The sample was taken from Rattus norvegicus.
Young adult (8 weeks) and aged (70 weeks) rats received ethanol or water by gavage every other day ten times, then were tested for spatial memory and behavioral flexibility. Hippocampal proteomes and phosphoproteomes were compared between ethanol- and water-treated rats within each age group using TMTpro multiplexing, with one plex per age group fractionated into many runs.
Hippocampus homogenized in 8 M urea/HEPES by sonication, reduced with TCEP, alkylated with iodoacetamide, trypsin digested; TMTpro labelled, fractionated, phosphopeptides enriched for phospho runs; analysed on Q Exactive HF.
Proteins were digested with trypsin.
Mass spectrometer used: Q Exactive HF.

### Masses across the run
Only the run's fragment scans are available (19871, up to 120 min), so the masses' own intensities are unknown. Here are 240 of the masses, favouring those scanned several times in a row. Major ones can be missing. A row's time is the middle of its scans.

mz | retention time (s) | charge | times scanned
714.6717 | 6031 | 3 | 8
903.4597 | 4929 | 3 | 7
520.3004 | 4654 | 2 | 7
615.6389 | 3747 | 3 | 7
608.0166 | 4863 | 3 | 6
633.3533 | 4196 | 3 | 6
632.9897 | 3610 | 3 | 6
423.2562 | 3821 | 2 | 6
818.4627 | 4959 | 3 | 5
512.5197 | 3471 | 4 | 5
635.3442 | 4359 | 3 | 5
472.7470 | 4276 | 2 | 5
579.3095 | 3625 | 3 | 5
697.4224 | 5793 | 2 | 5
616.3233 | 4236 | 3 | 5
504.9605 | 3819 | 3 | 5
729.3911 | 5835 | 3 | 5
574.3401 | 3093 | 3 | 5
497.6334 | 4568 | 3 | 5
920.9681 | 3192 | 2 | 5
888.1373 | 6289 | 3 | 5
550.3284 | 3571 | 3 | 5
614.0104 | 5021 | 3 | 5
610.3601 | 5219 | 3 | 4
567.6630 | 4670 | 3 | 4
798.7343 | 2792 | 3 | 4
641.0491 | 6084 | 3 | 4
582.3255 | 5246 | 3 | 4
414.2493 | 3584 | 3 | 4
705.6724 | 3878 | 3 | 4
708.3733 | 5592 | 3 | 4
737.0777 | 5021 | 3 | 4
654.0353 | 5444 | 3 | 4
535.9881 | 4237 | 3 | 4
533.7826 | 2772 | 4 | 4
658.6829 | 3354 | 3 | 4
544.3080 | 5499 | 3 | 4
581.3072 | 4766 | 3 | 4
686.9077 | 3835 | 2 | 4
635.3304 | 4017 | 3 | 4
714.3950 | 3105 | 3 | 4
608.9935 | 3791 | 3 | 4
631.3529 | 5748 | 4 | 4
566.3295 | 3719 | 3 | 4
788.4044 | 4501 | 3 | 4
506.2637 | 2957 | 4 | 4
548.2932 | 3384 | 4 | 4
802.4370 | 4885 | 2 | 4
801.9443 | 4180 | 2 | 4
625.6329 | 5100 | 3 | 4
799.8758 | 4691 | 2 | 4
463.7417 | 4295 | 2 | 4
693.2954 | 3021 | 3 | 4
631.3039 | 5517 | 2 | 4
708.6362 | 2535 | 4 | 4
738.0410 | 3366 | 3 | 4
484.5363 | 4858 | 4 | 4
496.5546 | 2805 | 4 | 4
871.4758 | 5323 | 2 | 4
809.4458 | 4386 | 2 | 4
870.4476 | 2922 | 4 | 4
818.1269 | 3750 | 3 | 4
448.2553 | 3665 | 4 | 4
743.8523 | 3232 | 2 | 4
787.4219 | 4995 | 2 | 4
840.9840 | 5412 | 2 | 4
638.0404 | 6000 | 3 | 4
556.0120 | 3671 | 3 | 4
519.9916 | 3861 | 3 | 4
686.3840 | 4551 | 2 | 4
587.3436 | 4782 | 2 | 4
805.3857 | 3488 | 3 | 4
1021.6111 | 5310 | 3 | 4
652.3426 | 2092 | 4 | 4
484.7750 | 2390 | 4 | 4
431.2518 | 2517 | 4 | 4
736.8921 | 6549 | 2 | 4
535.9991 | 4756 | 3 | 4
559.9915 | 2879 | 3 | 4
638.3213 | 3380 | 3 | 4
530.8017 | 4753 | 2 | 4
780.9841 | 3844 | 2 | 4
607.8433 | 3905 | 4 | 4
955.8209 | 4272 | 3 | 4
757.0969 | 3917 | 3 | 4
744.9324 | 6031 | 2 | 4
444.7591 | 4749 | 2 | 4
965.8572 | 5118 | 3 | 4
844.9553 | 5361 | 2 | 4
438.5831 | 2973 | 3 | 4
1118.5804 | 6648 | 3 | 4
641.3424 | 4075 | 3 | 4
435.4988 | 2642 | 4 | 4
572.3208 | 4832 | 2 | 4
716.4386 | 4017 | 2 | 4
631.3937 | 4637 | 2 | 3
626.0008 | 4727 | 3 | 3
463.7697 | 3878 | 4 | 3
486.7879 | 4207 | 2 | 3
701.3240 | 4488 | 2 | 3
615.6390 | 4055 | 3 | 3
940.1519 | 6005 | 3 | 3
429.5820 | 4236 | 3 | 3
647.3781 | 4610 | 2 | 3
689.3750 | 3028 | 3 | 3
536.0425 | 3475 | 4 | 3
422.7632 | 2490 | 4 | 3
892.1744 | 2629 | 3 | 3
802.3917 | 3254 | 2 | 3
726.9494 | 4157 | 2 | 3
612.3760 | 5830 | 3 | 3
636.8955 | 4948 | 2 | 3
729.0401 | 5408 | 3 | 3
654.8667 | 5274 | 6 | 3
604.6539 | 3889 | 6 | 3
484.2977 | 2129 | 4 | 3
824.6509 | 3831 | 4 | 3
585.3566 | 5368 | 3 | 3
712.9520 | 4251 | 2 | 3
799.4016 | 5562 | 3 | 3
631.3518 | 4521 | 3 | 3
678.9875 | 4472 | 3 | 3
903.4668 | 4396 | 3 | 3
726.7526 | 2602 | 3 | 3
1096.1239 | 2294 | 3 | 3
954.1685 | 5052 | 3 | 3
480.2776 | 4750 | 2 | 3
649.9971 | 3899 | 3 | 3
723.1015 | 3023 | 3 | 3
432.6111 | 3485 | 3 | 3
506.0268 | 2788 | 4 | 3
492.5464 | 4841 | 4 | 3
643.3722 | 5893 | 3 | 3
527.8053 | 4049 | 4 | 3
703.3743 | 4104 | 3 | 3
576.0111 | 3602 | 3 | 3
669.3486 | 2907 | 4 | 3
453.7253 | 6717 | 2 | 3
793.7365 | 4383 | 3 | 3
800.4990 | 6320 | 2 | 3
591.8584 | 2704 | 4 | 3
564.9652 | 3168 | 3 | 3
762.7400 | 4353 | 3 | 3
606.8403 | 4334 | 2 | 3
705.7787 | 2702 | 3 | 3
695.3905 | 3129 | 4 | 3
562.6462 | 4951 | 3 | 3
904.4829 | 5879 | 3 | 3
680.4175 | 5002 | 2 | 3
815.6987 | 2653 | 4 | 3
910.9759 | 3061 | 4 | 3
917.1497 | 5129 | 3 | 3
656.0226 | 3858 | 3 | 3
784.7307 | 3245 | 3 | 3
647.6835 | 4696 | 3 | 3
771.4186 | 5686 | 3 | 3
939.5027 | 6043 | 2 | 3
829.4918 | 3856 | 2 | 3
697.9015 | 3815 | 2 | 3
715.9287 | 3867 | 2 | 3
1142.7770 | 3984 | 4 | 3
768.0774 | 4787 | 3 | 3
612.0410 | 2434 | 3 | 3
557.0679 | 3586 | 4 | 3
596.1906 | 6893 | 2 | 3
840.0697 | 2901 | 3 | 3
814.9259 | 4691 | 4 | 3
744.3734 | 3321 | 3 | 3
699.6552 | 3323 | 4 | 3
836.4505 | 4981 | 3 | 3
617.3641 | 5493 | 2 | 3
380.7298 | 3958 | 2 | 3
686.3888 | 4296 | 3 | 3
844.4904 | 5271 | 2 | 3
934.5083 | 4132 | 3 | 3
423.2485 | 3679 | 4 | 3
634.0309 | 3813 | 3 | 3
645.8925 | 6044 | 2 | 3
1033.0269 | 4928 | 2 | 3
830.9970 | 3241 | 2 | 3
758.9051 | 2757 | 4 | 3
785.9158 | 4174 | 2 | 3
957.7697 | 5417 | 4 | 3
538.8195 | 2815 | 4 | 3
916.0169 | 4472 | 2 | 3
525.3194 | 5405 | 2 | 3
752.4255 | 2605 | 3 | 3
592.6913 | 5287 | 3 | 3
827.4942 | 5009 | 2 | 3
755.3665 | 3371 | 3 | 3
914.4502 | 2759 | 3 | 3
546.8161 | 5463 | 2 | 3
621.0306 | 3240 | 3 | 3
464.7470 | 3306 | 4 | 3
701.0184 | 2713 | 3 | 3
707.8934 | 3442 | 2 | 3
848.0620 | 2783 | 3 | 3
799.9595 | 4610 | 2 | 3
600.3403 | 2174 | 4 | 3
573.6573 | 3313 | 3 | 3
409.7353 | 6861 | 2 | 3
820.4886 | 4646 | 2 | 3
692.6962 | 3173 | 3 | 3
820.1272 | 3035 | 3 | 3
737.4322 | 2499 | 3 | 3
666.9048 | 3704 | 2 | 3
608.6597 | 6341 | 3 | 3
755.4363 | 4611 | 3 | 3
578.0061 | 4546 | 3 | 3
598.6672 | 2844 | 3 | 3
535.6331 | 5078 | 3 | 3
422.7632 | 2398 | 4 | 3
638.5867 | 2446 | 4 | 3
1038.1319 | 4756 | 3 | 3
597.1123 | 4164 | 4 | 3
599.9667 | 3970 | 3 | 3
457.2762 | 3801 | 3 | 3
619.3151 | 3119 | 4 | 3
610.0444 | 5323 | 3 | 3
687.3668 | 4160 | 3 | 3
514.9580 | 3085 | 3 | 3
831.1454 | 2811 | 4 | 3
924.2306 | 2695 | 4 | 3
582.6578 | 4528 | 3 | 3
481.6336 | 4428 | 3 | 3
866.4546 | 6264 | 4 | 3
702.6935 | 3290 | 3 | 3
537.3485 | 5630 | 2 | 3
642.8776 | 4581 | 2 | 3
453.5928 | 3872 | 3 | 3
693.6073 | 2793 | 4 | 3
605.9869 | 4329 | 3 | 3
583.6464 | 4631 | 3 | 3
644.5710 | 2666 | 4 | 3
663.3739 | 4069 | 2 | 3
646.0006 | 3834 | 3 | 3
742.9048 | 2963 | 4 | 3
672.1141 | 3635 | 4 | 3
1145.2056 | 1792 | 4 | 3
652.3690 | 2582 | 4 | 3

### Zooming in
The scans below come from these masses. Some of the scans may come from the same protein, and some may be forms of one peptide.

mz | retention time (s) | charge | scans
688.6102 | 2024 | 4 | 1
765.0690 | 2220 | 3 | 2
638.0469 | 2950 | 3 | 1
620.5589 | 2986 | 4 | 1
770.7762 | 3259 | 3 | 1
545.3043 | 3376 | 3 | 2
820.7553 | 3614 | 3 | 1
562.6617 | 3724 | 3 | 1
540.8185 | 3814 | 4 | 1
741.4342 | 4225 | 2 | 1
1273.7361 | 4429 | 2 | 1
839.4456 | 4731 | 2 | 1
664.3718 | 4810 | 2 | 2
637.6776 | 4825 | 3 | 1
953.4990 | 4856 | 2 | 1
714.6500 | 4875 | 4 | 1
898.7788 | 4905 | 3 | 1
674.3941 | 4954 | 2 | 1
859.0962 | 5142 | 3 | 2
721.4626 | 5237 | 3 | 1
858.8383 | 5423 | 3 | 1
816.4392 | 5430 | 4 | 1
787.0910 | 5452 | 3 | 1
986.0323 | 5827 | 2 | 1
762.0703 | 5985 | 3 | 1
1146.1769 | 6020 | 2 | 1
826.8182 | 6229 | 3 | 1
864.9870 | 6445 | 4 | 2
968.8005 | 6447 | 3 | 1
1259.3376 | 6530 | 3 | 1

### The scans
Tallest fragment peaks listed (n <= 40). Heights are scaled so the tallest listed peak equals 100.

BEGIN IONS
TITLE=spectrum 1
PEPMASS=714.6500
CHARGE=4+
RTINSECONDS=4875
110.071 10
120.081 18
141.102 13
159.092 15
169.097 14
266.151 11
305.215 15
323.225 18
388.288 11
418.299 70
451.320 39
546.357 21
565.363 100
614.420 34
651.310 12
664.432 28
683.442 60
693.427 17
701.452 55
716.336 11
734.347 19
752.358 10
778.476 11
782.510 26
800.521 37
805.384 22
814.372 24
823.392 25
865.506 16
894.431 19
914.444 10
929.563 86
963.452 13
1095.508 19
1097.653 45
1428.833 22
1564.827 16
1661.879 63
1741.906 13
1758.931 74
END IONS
Hits:
1) [+304.2071]-LPVSVEPAPPPAGGSSTAASNVNK[+304.2071] [99%]
Interpreted peaks: y1 (451.32); y2 (565.36); y3 (664.43); y4 (778.48); y5 (865.51); y14 (1564.83); y15 (1661.88); y16 (1758.93); b1 (418.30); b3 (614.42); b4 (701.45); b5 (800.52); b6 (929.56); b8 (1097.65); y16-NH3 (1741.91); b4-H2O (683.44); b5-H2O (782.51); int. PA-CO (141.10); int. PA (169.10); int. PAP (266.15); tag ion (305.22)

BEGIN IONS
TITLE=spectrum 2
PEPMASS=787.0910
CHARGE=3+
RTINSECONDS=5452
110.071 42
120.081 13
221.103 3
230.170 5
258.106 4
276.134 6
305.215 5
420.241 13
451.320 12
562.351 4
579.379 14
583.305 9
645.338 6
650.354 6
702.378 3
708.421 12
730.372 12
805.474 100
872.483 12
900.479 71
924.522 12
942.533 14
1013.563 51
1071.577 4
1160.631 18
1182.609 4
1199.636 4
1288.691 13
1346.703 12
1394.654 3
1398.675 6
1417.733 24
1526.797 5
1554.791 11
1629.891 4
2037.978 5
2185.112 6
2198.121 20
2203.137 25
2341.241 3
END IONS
Hits:
1) [+304.2071]-DYFGLIFQEHPEQK[+304.2071] [99%]
Interpreted peaks: y1 (451.32); y2 (579.38); y3 (708.42); y4 (805.47); y5 (942.53); y6 (1071.58); y7 (1199.64); y8 (1346.70); y11 (1629.89); b1 (420.24); b2 (583.31); b3 (730.37); b5 (900.48); b6 (1013.56); b7 (1160.63); b8 (1288.69); b9 (1417.73); b10 (1554.79); y2-NH3 (562.35); y5-H2O (924.52); y7-NH3 (1182.61); a3 (702.38); a5 (872.48); a10 (1526.80); int. FQ (276.13); Imm-H (110.07); Imm-F (120.08); tag ion (305.22)

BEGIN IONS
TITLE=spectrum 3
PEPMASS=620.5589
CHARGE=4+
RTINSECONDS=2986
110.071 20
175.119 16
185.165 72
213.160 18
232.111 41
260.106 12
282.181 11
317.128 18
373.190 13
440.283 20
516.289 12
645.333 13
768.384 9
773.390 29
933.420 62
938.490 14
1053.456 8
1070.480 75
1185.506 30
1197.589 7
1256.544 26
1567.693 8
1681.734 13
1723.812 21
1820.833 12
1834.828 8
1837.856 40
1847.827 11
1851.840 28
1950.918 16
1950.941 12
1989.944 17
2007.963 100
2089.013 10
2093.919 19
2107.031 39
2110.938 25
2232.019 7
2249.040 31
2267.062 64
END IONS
Hits:
1) [+304.2071]-VIC[+57.0215]VGLNYADHC[+57.0215]QEQNVR [90%]
Interpreted peaks: y1 (175.12); y4 (516.29); y5 (645.33); y6 (773.39); y7 (933.42); y8 (1070.48); y9 (1185.51); y10 (1256.54); y8-NH3 (1053.46); int. C[+57.0215]VG (317.13); int. IC[+57.0215]V (373.19); Imm-H (110.07)

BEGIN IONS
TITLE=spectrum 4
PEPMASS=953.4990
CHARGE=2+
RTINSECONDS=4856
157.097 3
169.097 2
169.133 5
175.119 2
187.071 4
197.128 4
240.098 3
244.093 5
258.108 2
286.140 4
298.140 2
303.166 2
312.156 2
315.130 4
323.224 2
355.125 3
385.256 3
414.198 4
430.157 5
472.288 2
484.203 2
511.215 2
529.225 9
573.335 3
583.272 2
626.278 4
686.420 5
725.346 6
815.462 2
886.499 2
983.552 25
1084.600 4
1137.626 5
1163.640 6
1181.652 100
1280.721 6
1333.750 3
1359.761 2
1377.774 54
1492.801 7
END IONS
Hits:
1) VGEQDPVPTPAELTSPIR [99%]
Interpreted peaks: y1 (175.12); y3 (385.26); y4 (472.29); y5 (573.34); y6 (686.42); y7 (815.46); y8 (886.50); y9 (983.55); y10 (1084.60); y11 (1181.65); y12 (1280.72); y13 (1377.77); y14 (1492.80); b2 (157.10); b3 (286.14); b4 (414.20); b5 (529.23); b6 (626.28); b7 (725.35); y11-H2O (1163.64); y13-H2O (1359.76); b5-H2O (511.22); int. PA (169.10); int. PV-CO (169.13); int. GE (187.07); int. PV (197.13); int. EQ-H2O (240.10); int. QD (244.09); int. EQ (258.11); int. PAE (298.14); int. DPV (312.16); int. GEQ (315.13); int. GEQD (430.16)

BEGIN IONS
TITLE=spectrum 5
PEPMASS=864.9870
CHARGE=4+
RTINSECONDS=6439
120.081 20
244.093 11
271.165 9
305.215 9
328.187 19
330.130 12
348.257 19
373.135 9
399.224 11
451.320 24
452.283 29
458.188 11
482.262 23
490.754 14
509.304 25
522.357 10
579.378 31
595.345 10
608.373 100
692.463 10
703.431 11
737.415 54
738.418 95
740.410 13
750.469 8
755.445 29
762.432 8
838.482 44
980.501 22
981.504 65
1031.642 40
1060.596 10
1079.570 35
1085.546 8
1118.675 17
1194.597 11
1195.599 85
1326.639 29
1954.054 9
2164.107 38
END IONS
Hits: unidentified

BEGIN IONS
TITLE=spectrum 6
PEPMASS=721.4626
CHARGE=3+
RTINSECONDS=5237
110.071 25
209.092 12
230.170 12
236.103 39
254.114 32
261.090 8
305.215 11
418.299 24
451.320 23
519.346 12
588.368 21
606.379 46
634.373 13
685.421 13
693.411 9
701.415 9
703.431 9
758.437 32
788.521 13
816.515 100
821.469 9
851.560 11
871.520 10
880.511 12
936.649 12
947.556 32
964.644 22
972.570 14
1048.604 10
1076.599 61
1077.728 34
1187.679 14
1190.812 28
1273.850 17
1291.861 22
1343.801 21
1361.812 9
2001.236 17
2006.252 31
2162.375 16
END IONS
Hits:
1) [+304.2071]-K[+304.2071]NILLTIGSYK[+304.2071] [99%]
Interpreted peaks: y1 (451.32); y3 (701.42); y4 (758.44); y5 (871.52); y6 (972.57); b2 (851.56); b3 (964.64); b4 (1077.73); b5 (1190.81); b6 (1291.86); b6-H2O (1273.85); a3 (936.65); prec (2162.38); tag ion (305.22)

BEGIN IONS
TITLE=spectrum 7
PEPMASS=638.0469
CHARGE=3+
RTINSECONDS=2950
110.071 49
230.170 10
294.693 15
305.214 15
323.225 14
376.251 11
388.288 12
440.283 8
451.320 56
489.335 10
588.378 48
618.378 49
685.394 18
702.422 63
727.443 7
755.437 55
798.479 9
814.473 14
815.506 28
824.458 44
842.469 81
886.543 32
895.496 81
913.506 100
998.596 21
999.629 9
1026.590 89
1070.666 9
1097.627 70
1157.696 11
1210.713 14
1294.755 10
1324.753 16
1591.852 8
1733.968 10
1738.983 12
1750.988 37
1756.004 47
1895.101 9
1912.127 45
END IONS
Hits:
1) [+304.2071]-ALEHSALAINHK[+304.2071] [99%]
Interpreted peaks: y1 (451.32); y2 (588.38); y2 2+ (294.69); y3 (702.42); y4 (815.51); y5 (886.54); y6 (999.63); y7 (1070.67); y8 (1157.70); y9 (1294.76); b1 (376.25); b2 (489.34); b3 (618.38); b4 (755.44); b5 (842.47); b6 (913.51); b7 (1026.59); b8 (1097.63); b9 (1210.71); b10 (1324.75); y3-NH3 (685.39); y4-NH3 (798.48); b5-H2O (824.46); b6-H2O (895.50); a4 (727.44); a5 (814.47); a7 (998.60); prec (1912.13); Imm-H (110.07); tag ion (305.21)

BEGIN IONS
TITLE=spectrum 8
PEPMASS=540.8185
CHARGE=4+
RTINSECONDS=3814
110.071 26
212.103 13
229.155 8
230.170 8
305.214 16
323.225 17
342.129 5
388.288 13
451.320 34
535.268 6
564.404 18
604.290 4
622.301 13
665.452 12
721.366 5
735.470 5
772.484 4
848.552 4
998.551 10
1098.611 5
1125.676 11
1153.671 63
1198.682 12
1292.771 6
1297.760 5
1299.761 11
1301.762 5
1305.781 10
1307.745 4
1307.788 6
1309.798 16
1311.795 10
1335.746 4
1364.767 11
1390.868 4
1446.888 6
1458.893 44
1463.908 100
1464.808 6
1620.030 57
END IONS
Hits:
1) [+304.2071]-DDSVK[+304.2071]PNMTLK[+304.2071] [99%]
Interpreted peaks: y1 (451.32); y2 (564.40); y3 (665.45); b2 (535.27); b3 (622.30); b4 (721.37); b5 (1153.67); b7 (1364.77); b3-H2O (604.29); a5 (1125.68); tag ion (305.21)

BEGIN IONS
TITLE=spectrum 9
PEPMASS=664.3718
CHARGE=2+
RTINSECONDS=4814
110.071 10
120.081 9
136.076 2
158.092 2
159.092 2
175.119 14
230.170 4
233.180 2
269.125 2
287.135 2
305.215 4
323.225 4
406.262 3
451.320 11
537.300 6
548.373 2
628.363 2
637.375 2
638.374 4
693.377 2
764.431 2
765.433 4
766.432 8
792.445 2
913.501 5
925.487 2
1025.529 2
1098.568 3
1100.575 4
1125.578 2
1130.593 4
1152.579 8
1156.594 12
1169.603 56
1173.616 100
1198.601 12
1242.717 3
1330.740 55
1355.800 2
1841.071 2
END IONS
Hits:
1) [+304.2071]-TMVQFLER [90%]
Interpreted peaks: y1 (175.12); b1 (406.26); b2 (537.30); b4 (764.43); y1-NH3 (158.09); y2-NH3 (287.14); Imm-F (120.08); tag ion (305.22)

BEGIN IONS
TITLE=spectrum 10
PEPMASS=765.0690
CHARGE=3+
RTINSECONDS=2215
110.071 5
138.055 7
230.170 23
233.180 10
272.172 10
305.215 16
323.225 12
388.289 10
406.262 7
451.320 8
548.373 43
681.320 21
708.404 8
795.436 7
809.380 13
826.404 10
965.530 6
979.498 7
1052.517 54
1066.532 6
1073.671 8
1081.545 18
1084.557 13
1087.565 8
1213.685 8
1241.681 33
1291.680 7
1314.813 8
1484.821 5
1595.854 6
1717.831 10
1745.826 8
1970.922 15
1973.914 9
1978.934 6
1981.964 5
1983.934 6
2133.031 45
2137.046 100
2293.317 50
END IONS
Hits:
1) [+304.2071]-TC[+57.0215]DQK[+304.2071]PC[+57.0215]SC[+57.0215]PK[+304.2071] [99%]
Interpreted peaks: y1 (451.32); y2 (548.37); y3 (708.40); y4 (795.44); y6 (1052.52); y7 (1484.82); b1 (406.26); b3 (681.32); b4 (809.38); b5 (1241.68); b9 (1745.83); y8-NH3 (1595.85); a5 (1213.69); a9 (1717.83); tag ion (305.22)

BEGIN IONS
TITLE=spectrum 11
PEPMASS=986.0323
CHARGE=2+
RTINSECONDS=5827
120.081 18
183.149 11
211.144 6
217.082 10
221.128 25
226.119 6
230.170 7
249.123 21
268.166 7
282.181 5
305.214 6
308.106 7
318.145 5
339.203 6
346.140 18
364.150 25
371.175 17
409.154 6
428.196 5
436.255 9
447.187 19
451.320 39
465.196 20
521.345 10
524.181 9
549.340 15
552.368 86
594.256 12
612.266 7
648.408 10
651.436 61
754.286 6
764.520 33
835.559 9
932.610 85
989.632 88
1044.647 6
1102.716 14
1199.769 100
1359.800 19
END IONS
Hits:
1) TFDTFC[+57.0215]PLGPALVTK[+304.2071] [99%]
Interpreted peaks: y1 (451.32); y2 (552.37); y3 (651.44); y4 (764.52); y5 (835.56); y6 (932.61); y7 (989.63); y8 (1102.72); y9 (1199.77); y10 (1359.80); b2 (249.12); b3 (364.15); b4 (465.20); b5 (612.27); b3-H2O (346.14); b4-H2O (447.19); b5-H2O (594.26); b6-H2O (754.29); a2 (221.13); int. PL-CO (183.15); int. PL (211.14); int. DT (217.08); int. GPA (226.12); int. PLG (268.17); int. PAL (282.18); int. FC[+57.0215] (308.11); int. LGPA (339.20); int. C[+57.0215]PL (371.18); int. TFC[+57.0215] (409.15); int. C[+57.0215]PLG (428.20); int. PLGPA (436.26); int. DTFC[+57.0215] (524.18); int. PLGPAL (549.34); Imm-F (120.08); tag ion (305.21)

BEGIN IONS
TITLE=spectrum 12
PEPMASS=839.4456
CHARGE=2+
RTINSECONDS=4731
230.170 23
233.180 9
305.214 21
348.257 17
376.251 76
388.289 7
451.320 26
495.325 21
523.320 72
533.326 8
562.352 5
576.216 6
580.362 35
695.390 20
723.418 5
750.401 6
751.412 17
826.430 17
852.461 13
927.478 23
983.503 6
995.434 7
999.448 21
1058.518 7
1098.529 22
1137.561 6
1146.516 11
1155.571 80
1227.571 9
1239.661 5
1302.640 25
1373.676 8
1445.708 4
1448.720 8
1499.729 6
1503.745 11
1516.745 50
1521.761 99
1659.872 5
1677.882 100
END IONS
Hits:
1) [+304.2071]-AFPMTMDEK[+304.2071] [99%]
Interpreted peaks: y1 (451.32); y2 (580.36); y3 (695.39); y4 (826.43); y5 (927.48); y6 (1058.52); y7 (1155.57); y8 (1302.64); b1 (376.25); b2 (523.32); b4 (751.41); b5 (852.46); b6 (983.50); b7 (1098.53); b8 (1227.57); y2-H2O (562.35); y7-H2O (1137.56); a1 (348.26); a2 (495.33); a4 (723.42); prec (1677.88); int. PMTMD (576.22); tag ion (305.21)

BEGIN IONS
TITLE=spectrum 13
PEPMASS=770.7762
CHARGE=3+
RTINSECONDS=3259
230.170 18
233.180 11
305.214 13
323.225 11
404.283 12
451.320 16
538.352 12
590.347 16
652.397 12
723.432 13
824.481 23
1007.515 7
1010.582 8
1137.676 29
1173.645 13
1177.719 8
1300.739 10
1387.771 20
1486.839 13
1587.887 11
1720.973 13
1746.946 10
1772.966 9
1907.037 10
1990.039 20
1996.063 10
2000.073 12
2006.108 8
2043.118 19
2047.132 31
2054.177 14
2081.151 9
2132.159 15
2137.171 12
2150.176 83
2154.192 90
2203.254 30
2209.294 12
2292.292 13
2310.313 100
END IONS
Hits:
1) [+304.2071]-VADK[+304.2071]DYSVTANSK[+304.2071] [99%]
Interpreted peaks: y1 (451.32); y2 (538.35); y3 (652.40); y4 (723.43); y5 (824.48); y7 (1010.58); y8 (1173.65); y10 (1720.97); y12 (1907.04); b1 (404.28); b3 (590.35); b5 (1137.68); b6 (1300.74); b7 (1387.77); b8 (1486.84); b9 (1587.89); b11 (1772.97); prec (2310.31); tag ion (305.21)

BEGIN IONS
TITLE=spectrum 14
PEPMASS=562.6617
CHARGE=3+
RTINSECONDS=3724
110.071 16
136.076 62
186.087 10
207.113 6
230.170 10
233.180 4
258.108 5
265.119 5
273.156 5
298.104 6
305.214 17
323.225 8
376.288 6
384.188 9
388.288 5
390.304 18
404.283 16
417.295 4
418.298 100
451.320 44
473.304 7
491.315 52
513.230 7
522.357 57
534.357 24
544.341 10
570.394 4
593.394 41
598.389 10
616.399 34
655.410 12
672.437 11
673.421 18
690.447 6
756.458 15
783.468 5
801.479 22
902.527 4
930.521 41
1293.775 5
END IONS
Hits:
1) [+304.2071]-IPTGQEYAAK[+304.2071] [99%]
Interpreted peaks: y1 (451.32); y2 (522.36); y3 (593.39); y4 (756.46); b1 (418.30); b3 (616.40); b4 (673.42); b5 (801.48); b6 (930.52); b3-H2O (598.39); b4-H2O (655.41); b5-H2O (783.47); a1 (390.30); a6 (902.53); int. GQ (186.09); int. QE (258.11); int. PTGQ (384.19); int. PTGQE (513.23); Imm-Y (136.08); tag ion (305.21)

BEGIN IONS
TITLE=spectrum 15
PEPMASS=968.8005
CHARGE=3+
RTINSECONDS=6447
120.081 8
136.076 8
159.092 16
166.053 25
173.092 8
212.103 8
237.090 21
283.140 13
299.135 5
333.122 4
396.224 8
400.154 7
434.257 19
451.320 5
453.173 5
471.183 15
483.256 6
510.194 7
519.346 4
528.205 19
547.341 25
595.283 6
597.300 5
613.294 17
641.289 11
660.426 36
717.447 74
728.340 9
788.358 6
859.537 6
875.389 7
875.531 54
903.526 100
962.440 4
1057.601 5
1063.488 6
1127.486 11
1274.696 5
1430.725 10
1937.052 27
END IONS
Hits:
1) [+304.2071]-EIIGWPGGSGDGIFSPGGAISNMYAM[+15.9949] [90%]
Interpreted peaks: y1 (166.05); y2 (237.09); y3 (400.15); y11 (1127.49); b1 (434.26); b2 (547.34); b3 (660.43); b4 (717.45); b5 (903.53); b7 (1057.60); b12 (1430.73); y2-CH4SO (173.09); y11-CH4SO (1063.49); a2 (519.35); a5 (875.53); int. PGG (212.10); int. PGGA (283.14); int. PGGS (299.14); int. SNM (333.12); int. PGGAI (396.22); int. PGGSGD (471.18); int. PGGAIS (483.26); Imm-F (120.08); Imm-Y (136.08); Imm-W (159.09)

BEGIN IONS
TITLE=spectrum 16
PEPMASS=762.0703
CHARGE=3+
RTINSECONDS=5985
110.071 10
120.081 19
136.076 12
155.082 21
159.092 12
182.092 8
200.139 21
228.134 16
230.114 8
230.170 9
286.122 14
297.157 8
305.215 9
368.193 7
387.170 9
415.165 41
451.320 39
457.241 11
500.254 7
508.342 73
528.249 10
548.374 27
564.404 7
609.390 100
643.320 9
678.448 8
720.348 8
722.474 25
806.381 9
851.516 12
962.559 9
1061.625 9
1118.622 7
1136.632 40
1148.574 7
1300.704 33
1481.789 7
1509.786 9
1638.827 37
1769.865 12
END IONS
Hits:
1) NLSAAWYTQIPGMEITGK[+304.2071] [99%]
Interpreted peaks: y1 (451.32); y2 (508.34); y3 (609.39); y4 (722.47); y5 (851.52); y8 (1136.63); b2 (228.13); b5 (457.24); b6 (643.32); b7 (806.38); b10 (1148.57); y8-H2O (1118.62); b3-H2O (297.16); b4-H2O (368.19); a2 (200.14); int. PG (155.08); int. TQ (230.11); int. PGM (286.12); int. PGME (415.17); int. PGMEI (528.25); Imm-Y (136.08); Imm-W (159.09); tag ion (305.22)

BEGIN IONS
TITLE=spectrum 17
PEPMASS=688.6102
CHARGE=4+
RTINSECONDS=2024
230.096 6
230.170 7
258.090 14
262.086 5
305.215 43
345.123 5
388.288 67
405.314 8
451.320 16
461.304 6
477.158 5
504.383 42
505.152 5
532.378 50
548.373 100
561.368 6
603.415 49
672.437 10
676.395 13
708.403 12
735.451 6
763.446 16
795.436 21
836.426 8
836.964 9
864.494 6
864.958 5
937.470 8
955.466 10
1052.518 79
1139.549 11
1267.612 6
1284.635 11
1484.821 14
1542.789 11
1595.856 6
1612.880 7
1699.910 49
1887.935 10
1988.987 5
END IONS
Relative to scan 10, the neutral mass is about 458.23 Da heavier. Shared peaks include that scan's y1, y2, y3, y4, y6 and y7. Shifted by that mass: scan 10's b1 to 864.49 (b5 here), b3 to 1139.55 (b7 here), b4 to 1267.61 (b8 here), b5 to 1699.91 (b9 here).
Hits:
1) K[+304.2071]VAC[+57.0215]TC[+57.0215]DQK[+304.2071]PC[+57.0215]SC[+57.0215]PK[+304.2071] [65%]
2) [+304.2071]-KVAC[+57.0215]TC[+57.0215]DQK[+304.2071]PC[+57.0215]SC[+57.0215]PK[+304.2071] [35%]
Interpreted peaks for the leading candidate: y1 (451.32); y2 (548.37); y3 (708.40); y4 (795.44); y5 (955.47); y6 (1052.52); y7 (1484.82); y8 (1612.88); y10 (1887.94); y11 (1988.99); b2 (532.38); b3 (603.42); b4 (763.45); b5 (864.49); b7 (1139.55); b8 (1267.61); b9 (1699.91); y8-NH3 (1595.86); a1 (405.31); a2 (504.38); a4 (735.45); int. PC[+57.0215]-CO (230.10); int. PC[+57.0215] (258.09); int. C[+57.0215]T (262.09); int. PC[+57.0215]S (345.12); int. PC[+57.0215]SC[+57.0215] (505.15); int. QK[+304.2071] (561.37); int. DQK[+304.2071] (676.40); int. C[+57.0215]DQK[+304.2071] (836.43); tag ion (305.22)

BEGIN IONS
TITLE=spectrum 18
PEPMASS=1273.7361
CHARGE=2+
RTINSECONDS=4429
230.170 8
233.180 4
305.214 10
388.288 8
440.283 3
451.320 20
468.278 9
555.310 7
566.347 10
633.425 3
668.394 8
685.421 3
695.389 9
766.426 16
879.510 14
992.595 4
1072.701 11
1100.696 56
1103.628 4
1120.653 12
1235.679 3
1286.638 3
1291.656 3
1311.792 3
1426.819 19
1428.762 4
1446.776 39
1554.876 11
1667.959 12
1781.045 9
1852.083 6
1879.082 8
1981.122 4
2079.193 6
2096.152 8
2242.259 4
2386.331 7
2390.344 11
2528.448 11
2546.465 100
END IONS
Hits:
1) [+304.2071]-YSLK[+304.2071]PNDQILAEDK[+304.2071] [99%]
Interpreted peaks: y1 (451.32); y2 (566.35); y3 (695.39); y4 (766.43); y5 (879.51); y6 (992.60); y7 (1120.65); y8 (1235.68); y10 (1446.78); y11 (1879.08); y13 (2079.19); b1 (468.28); b2 (555.31); b3 (668.39); b4 (1100.70); b6 (1311.79); b7 (1426.82); b8 (1554.88); b9 (1667.96); b10 (1781.05); b11 (1852.08); b12 (1981.12); b13 (2096.15); y7-NH3 (1103.63); y10-H2O (1428.76); a1 (440.28); a4 (1072.70); prec (2546.47); int. SLK[+304.2071] (633.43); tag ion (305.21)

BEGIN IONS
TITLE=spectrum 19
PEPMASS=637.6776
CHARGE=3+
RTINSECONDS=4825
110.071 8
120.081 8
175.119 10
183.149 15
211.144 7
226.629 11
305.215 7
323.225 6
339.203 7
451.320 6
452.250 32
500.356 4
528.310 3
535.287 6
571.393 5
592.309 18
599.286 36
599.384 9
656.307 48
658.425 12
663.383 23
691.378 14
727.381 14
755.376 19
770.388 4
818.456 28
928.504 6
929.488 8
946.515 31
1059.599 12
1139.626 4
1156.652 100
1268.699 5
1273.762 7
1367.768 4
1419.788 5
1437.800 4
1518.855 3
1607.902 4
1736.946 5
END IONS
Hits:
1) [+304.2071]-M[+15.9949]M[+15.9949]GVPLQC[+57.0215]SALLVR [99%]
Interpreted peaks: y1 (175.12); y4 (500.36); y5 (571.39); y6 (658.43); y7 (818.46); y8 (946.52); y9 (1059.60); y10 (1156.65); b1 (452.25); b2 (599.29); b3 (656.31); b4 (755.38); y8-H2O (928.50); y8-NH3 (929.49); y10-NH3 (1139.63); b2-CH4SO (535.29); b3-CH4SO (592.31); b4-CH4SO (691.38); a4 (727.38); int. PL-CO (183.15); int. PL (211.14); int. PLQ (339.20); tag ion (305.22)

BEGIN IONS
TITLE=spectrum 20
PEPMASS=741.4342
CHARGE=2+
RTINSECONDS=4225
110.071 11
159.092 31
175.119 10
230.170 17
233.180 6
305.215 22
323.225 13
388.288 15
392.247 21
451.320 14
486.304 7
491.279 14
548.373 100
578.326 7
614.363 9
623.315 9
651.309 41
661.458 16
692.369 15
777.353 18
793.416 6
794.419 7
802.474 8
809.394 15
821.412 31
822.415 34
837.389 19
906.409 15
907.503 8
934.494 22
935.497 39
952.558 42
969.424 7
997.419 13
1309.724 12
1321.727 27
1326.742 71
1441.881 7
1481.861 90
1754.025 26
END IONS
Hits:
1) [+304.2071]-SWNELPK[+304.2071] [99%]
Interpreted peaks: y1 (451.32); y2 (548.37); y3 (661.46); b1 (392.25); b2 (578.33); b3 (692.37); b4 (821.41); b5 (934.49); a4 (793.42); prec (1481.86); Imm-W (159.09); tag ion (305.22)

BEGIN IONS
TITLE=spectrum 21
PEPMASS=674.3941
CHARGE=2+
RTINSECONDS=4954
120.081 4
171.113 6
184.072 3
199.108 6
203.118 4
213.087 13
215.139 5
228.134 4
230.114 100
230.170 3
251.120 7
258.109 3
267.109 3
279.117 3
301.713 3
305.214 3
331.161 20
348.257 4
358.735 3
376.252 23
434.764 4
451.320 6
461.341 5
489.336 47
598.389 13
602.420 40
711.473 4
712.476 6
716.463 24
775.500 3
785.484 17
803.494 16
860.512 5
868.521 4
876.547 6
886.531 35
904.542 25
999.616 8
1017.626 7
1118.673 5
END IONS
Hits:
1) [+304.2071]-AIINSTITPN [99%]
Interpreted peaks: y2 (230.11); y3 (331.16); b1 (376.25); b2 (489.34); b3 (602.42); b4 (716.46); b5 (803.49); b6 (904.54); b7 (1017.63); b8 (1118.67); y2-NH3 (213.09); b5-H2O (785.48); b6-H2O (886.53); b7-H2O (999.62); a1 (348.26); a2 (461.34); a5 (775.50); a6 (876.55); int. TP-CO (171.11); int. TP (199.11); int. TI (215.14); int. IN (228.13); tag ion (305.21)

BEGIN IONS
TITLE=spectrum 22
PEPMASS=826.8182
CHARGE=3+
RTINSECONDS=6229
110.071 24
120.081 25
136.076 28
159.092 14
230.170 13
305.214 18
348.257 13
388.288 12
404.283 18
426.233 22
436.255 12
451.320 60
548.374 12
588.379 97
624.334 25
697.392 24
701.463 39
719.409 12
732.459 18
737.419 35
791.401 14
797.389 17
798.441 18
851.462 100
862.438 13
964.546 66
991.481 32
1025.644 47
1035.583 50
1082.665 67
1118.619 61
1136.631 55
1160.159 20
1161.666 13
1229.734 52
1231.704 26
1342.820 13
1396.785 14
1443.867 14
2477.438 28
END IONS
Hits:
1) [+304.2071]-MTSLNLATIFGPNLLHK[+304.2071] [99%]
Interpreted peaks: y1 (451.32); y2 (588.38); y3 (701.46); y6 (1025.64); y7 (1082.67); y8 (1229.73); y9 (1342.82); y10 (1443.87); b1 (436.26); b3 (624.33); b4 (737.42); b5 (851.46); b6 (964.55); b7 (1035.58); b8 (1136.63); b10 (1396.79); b4-H2O (719.41); b8-H2O (1118.62); b9-H2O (1231.70); Imm-H (110.07); Imm-F (120.08); tag ion (305.21)

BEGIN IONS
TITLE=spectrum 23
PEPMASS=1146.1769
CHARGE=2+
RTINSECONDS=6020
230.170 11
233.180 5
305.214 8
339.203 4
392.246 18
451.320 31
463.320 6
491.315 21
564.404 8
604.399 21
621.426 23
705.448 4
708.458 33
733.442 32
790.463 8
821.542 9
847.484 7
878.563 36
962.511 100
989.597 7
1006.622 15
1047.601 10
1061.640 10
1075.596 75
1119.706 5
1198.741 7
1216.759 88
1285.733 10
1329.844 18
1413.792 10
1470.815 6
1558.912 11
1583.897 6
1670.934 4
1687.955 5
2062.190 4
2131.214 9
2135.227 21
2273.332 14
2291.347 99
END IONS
Hits:
1) [+304.2071]-SVLEGGDIPLQGLSGLK[+304.2071] [99%]
Interpreted peaks: y1 (451.32); y2 (564.40); y3 (621.43); y4 (708.46); y5 (821.54); y6 (878.56); y7 (1006.62); y8 (1119.71); y9 (1216.76); y10 (1329.84); y13 (1558.91); y14 (1687.96); b1 (392.25); b2 (491.32); b3 (604.40); b4 (733.44); b5 (790.46); b6 (847.48); b7 (962.51); b8 (1075.60); b10 (1285.73); b11 (1413.79); b12 (1470.82); b13 (1583.90); b14 (1670.93); y7-NH3 (989.60); y9-H2O (1198.74); a2 (463.32); a4 (705.45); a8 (1047.60); prec (2291.35); int. PLQ (339.20); tag ion (305.21)

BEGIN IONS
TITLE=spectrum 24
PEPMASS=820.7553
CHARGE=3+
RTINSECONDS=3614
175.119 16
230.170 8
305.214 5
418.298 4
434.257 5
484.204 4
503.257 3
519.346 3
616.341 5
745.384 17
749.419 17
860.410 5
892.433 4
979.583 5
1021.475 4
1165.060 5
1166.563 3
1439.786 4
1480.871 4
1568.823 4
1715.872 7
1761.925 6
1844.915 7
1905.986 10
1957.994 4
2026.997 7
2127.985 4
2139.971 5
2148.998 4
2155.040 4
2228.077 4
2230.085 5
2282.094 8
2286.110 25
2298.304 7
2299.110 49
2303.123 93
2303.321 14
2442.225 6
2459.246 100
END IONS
Hits:
1) [+304.2071]-EASGNEEFK[+304.2071]DEIVNDR [99%]
Interpreted peaks: y1 (175.12); y4 (503.26); y5 (616.34); y6 (745.38); y7 (860.41); y9 (1439.79); y10 (1568.82); y15 (2027.00); b1 (434.26); b6 (892.43); b7 (1021.48); b10 (1715.87); b11 (1844.92); b12 (1957.99); tag ion (305.21)

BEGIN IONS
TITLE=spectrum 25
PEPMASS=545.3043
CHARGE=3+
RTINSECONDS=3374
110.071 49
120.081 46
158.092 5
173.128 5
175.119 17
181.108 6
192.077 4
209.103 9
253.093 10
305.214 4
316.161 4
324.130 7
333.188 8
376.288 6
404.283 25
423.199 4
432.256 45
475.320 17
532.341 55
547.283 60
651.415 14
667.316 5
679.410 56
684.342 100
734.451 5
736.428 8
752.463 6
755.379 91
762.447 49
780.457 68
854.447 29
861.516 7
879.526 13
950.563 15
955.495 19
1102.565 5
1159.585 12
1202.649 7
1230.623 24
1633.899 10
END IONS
Hits:
1) [+304.2071]-VAGFTVAHDVSAR [99%]
Interpreted peaks: y1 (175.12); y3 (333.19); y4 (432.26); y5 (547.28); y6 (684.34); y7 (755.38); y8 (854.45); y9 (955.50); y10 (1102.57); y11 (1159.59); y12 (1230.62); b1 (404.28); b2 (475.32); b3 (532.34); b4 (679.41); b5 (780.46); b6 (879.53); b7 (950.56); b9 (1202.65); y1-NH3 (158.09); y3-NH3 (316.16); y6-NH3 (667.32); b5-H2O (762.45); b6-H2O (861.52); a1 (376.29); a4 (651.42); a5 (752.46); prec (1633.90); int. AH-CO (181.11); int. AH (209.10); int. HD (253.09); int. AHD (324.13); int. VAHD (423.20); Imm-H (110.07); Imm-F (120.08); tag ion (305.21)

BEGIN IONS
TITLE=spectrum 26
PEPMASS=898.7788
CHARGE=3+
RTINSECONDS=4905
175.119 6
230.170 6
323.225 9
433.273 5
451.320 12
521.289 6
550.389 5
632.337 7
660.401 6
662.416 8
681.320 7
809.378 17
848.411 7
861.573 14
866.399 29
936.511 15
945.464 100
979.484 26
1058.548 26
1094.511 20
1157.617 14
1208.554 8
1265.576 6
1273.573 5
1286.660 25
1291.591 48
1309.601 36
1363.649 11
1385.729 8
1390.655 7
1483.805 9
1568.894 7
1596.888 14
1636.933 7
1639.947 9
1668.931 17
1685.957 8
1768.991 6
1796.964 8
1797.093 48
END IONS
Hits:
1) [+304.2071]-SEC[+57.0215]QGLDNTVEVLPSESLQER [99%]
Interpreted peaks: y1 (175.12); y5 (632.34); y7 (848.41); y8 (945.46); y9 (1058.55); y10 (1157.62); y11 (1286.66); y12 (1385.73); b2 (521.29); b3 (681.32); b4 (809.38); b5 (866.40); b6 (979.48); b7 (1094.51); b8 (1208.55); b9 (1309.60); b9-H2O (1291.59); b10-H2O (1390.66)

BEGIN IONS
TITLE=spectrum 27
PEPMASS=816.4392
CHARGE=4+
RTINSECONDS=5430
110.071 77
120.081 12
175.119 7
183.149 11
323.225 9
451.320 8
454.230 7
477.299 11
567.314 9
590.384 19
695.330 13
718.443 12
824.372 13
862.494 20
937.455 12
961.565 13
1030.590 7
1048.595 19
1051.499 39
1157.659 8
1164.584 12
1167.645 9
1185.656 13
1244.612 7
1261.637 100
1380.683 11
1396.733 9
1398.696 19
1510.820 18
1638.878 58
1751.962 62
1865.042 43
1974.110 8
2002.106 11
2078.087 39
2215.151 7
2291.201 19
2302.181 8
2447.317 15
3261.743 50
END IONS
Hits:
1) [+304.2071]-TAIQSGVSHPDIQLLHPINLEFC[+57.0215]VNR [99%]
Interpreted peaks: y1 (175.12); y5 (695.33); y6 (824.37); y7 (937.46); y8 (1051.50); y9 (1164.58); y10 (1261.64); y11 (1398.70); y17 (2078.09); y18 (2215.15); y19 (2302.18); b2 (477.30); b3 (590.38); b4 (718.44); b6 (862.49); b7 (961.57); b8 (1048.60); b9 (1185.66); b12 (1510.82); b13 (1638.88); b14 (1751.96); b15 (1865.04); b16 (2002.11); y10-NH3 (1244.61); b8-H2O (1030.59); b9-H2O (1167.65); a9 (1157.66); a16 (1974.11); int. PDIQ (454.23); int. PDIQL (567.31); Imm-H (110.07); Imm-F (120.08)

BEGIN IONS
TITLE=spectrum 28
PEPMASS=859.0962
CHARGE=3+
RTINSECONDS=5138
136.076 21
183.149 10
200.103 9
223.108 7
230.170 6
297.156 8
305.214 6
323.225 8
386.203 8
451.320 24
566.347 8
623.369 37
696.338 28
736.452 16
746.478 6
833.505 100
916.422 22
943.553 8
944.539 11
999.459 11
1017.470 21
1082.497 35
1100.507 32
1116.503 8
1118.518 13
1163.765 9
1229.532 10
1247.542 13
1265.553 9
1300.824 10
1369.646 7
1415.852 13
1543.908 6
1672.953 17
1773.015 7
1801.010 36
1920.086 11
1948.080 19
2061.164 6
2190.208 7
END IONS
Hits:
1) [+304.2071]-MMEYGTTM[+15.9949]VSYQPLGDK[+304.2071] [99%]
Interpreted peaks: y1 (451.32); y2 (566.35); y3 (623.37); y4 (736.45); y5 (833.51); b3 (696.34); b5 (916.42); b6 (1017.47); b7 (1118.52); b8 (1265.55); y6-H2O (943.55); y6-NH3 (944.54); b6-H2O (999.46); b7-H2O (1100.51); b8-H2O (1247.54); Imm-Y (136.08); tag ion (305.21)

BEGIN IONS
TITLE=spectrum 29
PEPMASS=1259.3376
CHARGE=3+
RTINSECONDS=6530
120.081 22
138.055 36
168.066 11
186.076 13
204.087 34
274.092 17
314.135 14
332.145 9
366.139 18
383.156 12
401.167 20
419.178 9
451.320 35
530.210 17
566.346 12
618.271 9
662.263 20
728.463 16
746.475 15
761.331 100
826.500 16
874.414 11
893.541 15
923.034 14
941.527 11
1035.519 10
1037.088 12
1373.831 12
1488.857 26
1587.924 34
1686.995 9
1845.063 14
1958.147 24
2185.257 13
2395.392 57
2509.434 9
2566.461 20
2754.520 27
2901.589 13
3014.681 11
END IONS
Hits:
1) [+42.0106]-TSTSENVLFGMGNPLLDISAVVDK[+304.2071]DFLDK[+304.2071] [99%]
Interpreted peaks: y1 (451.32); y2 (566.35); y4 (826.50); y5 (941.53); y6 (1373.83); y7 (1488.86); y8 (1587.92); y9 (1687.00); y11 (1845.06); y11 2+ (923.03); y12 (1958.15); y13 2+ (1037.09); b3 (332.15); b4 (419.18); b6 (662.26); b7 (761.33); b8 (874.41); b3-H2O (314.14); b4-H2O (401.17); b5-H2O (530.21); int. VVDK[+304.2071] (746.48); Imm-F (120.08)

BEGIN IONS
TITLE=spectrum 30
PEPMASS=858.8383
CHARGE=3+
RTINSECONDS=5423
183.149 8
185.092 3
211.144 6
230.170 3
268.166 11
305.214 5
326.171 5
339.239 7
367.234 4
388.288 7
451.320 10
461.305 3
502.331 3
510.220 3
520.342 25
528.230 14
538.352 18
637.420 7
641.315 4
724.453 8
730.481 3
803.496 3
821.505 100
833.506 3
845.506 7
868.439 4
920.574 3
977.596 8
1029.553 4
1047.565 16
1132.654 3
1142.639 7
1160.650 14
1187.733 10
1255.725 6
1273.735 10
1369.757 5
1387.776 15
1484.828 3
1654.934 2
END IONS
Hits:
1) SK[+304.2071]PLDSDILNPLGVPSVSK[+304.2071] [99%]
Interpreted peaks: y1 (451.32); y2 (538.35); y3 (637.42); y4 (724.45); y5 (821.51); y6 (920.57); y7 (977.60); y9 (1187.73); b2 (520.34); b4 (730.48); b5 (845.51); b7 (1047.57); b8 (1160.65); b9 (1273.74); b10 (1387.78); b11 (1484.83); b13 (1654.93); y5-H2O (803.50); b2-H2O (502.33); b7-H2O (1029.55); b8-H2O (1142.64); b9-H2O (1255.73); b10-H2O (1369.76); a8 (1132.65); int. PL-CO (183.15); int. PS (185.09); int. PL (211.14); int. PLG (268.17); int. PLD (326.17); int. PLGV (367.23); int. PLDSD (528.23); int. PLDSDI (641.32); tag ion (305.21)

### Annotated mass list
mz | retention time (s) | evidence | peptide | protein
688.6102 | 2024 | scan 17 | K[+304.2071]VAC[+57.0215]TC[+57.0215]DQK[+304.2071]PC[+57.0215]SC[+57.0215]PK[+304.2071] (site uncertain) | Gad2
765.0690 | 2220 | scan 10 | [+304.2071]-TC[+57.0215]DQK[+304.2071]PC[+57.0215]SC[+57.0215]PK[+304.2071] | Gad2
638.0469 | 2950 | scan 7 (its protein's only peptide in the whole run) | [+304.2071]-ALEHSALAINHK[+304.2071] | Ctps2 (rests on one peptide)
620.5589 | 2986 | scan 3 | [+304.2071]-VIC[+57.0215]VGLNYADHC[+57.0215]QEQNVR | Fahd2a
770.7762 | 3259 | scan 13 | [+304.2071]-VADK[+304.2071]DYSVTANSK[+304.2071] | Ldhb
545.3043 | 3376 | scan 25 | [+304.2071]-VAGFTVAHDVSAR | Fahd2a
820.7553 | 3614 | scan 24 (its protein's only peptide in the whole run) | [+304.2071]-EASGNEEFK[+304.2071]DEIVNDR | Smg6 (rests on one peptide)
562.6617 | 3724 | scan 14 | [+304.2071]-IPTGQEYAAK[+304.2071] | Camk2d
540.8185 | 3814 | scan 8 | [+304.2071]-DDSVK[+304.2071]PNMTLK[+304.2071] | Vps13c
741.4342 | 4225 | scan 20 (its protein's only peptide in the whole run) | [+304.2071]-SWNELPK[+304.2071] | Sphkap (rests on one peptide)
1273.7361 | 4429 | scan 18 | [+304.2071]-YSLK[+304.2071]PNDQILAEDK[+304.2071] | Adk
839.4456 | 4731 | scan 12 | [+304.2071]-AFPMTMDEK[+304.2071] | Cul3
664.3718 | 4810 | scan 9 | [+304.2071]-TMVQFLER | Fahd2a
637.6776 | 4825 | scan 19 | [+304.2071]-M[+15.9949]M[+15.9949]GVPLQC[+57.0215]SALLVR | Gad2
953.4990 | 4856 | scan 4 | VGEQDPVPTPAELTSPIR | Sorbs1
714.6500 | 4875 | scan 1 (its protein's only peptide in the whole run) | [+304.2071]-LPVSVEPAPPPAGGSSTAASNVNK[+304.2071] | Ccdc88a (rests on one peptide)
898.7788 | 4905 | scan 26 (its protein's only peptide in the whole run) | [+304.2071]-SEC[+57.0215]QGLDNTVEVLPSESLQER | Jcad (rests on one peptide)
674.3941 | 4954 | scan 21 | [+304.2071]-AIINSTITPN | Homer1
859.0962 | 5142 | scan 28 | [+304.2071]-MMEYGTTM[+15.9949]VSYQPLGDK[+304.2071] | Gad2
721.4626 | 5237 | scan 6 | [+304.2071]-K[+304.2071]NILLTIGSYK[+304.2071] | Cad
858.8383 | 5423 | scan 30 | SK[+304.2071]PLDSDILNPLGVPSVSK[+304.2071] | Camlg
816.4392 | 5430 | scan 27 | [+304.2071]-TAIQSGVSHPDIQLLHPINLEFC[+57.0215]VNR | Vps13c
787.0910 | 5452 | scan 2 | [+304.2071]-DYFGLIFQEHPEQK[+304.2071] | Epb41l2
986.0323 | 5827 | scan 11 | TFDTFC[+57.0215]PLGPALVTK[+304.2071] | Fahd2a
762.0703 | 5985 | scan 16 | NLSAAWYTQIPGMEITGK[+304.2071] | Vps13c
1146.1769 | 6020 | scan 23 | [+304.2071]-SVLEGGDIPLQGLSGLK[+304.2071] | Sorbs1
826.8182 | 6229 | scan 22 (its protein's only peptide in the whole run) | [+304.2071]-MTSLNLATIFGPNLLHK[+304.2071] | Arhgap6 (rests on one peptide)
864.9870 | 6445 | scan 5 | no label | -
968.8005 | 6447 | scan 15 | [+304.2071]-EIIGWPGGSGDGIFSPGGAISNMYAM[+15.9949] | Gad2
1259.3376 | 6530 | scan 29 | [+42.0106]-TSTSENVLFGMGNPLLDISAVVDK[+304.2071]DFLDK[+304.2071] | Adk

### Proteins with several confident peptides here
- Scans 3, 9, 11 and 25: 4 peptides of Oxaloacetate tautomerase Fahd2a, mitochondrial (Fahd2a, B2RYW9). These scans cover residues 65-72, 108-125, 182-194 and 209-223 of its 313 residues.
- Scans 4 and 23: 2 peptides of Sorbin and SH3 domain containing 1 (Sorbs1, A0ABK0LDC1). These scans cover residues 211-228 and 513-529 of its 1623 residues.
- Scans 8, 16 and 27: 3 peptides of Vacuolar protein sorting 13 homolog C (Vps13c, A0A8I5ZMR7). These scans cover residues 1279-1304, 1819-1836 and 2068-2078 of its 3718 residues.
- Scans 10, 15, 17, 19 and 28: 5 peptides of Glutamate decarboxylase 2 (Gad2, Q05683). These scans cover residues 70-84, 226-251, 397-410 and 537-553 of its 585 residues.
- Scans 18 and 29: 2 peptides of Adenosine kinase (Adk, A0A0G2K6X9). These scans cover residues 60-102 of its 403 residues.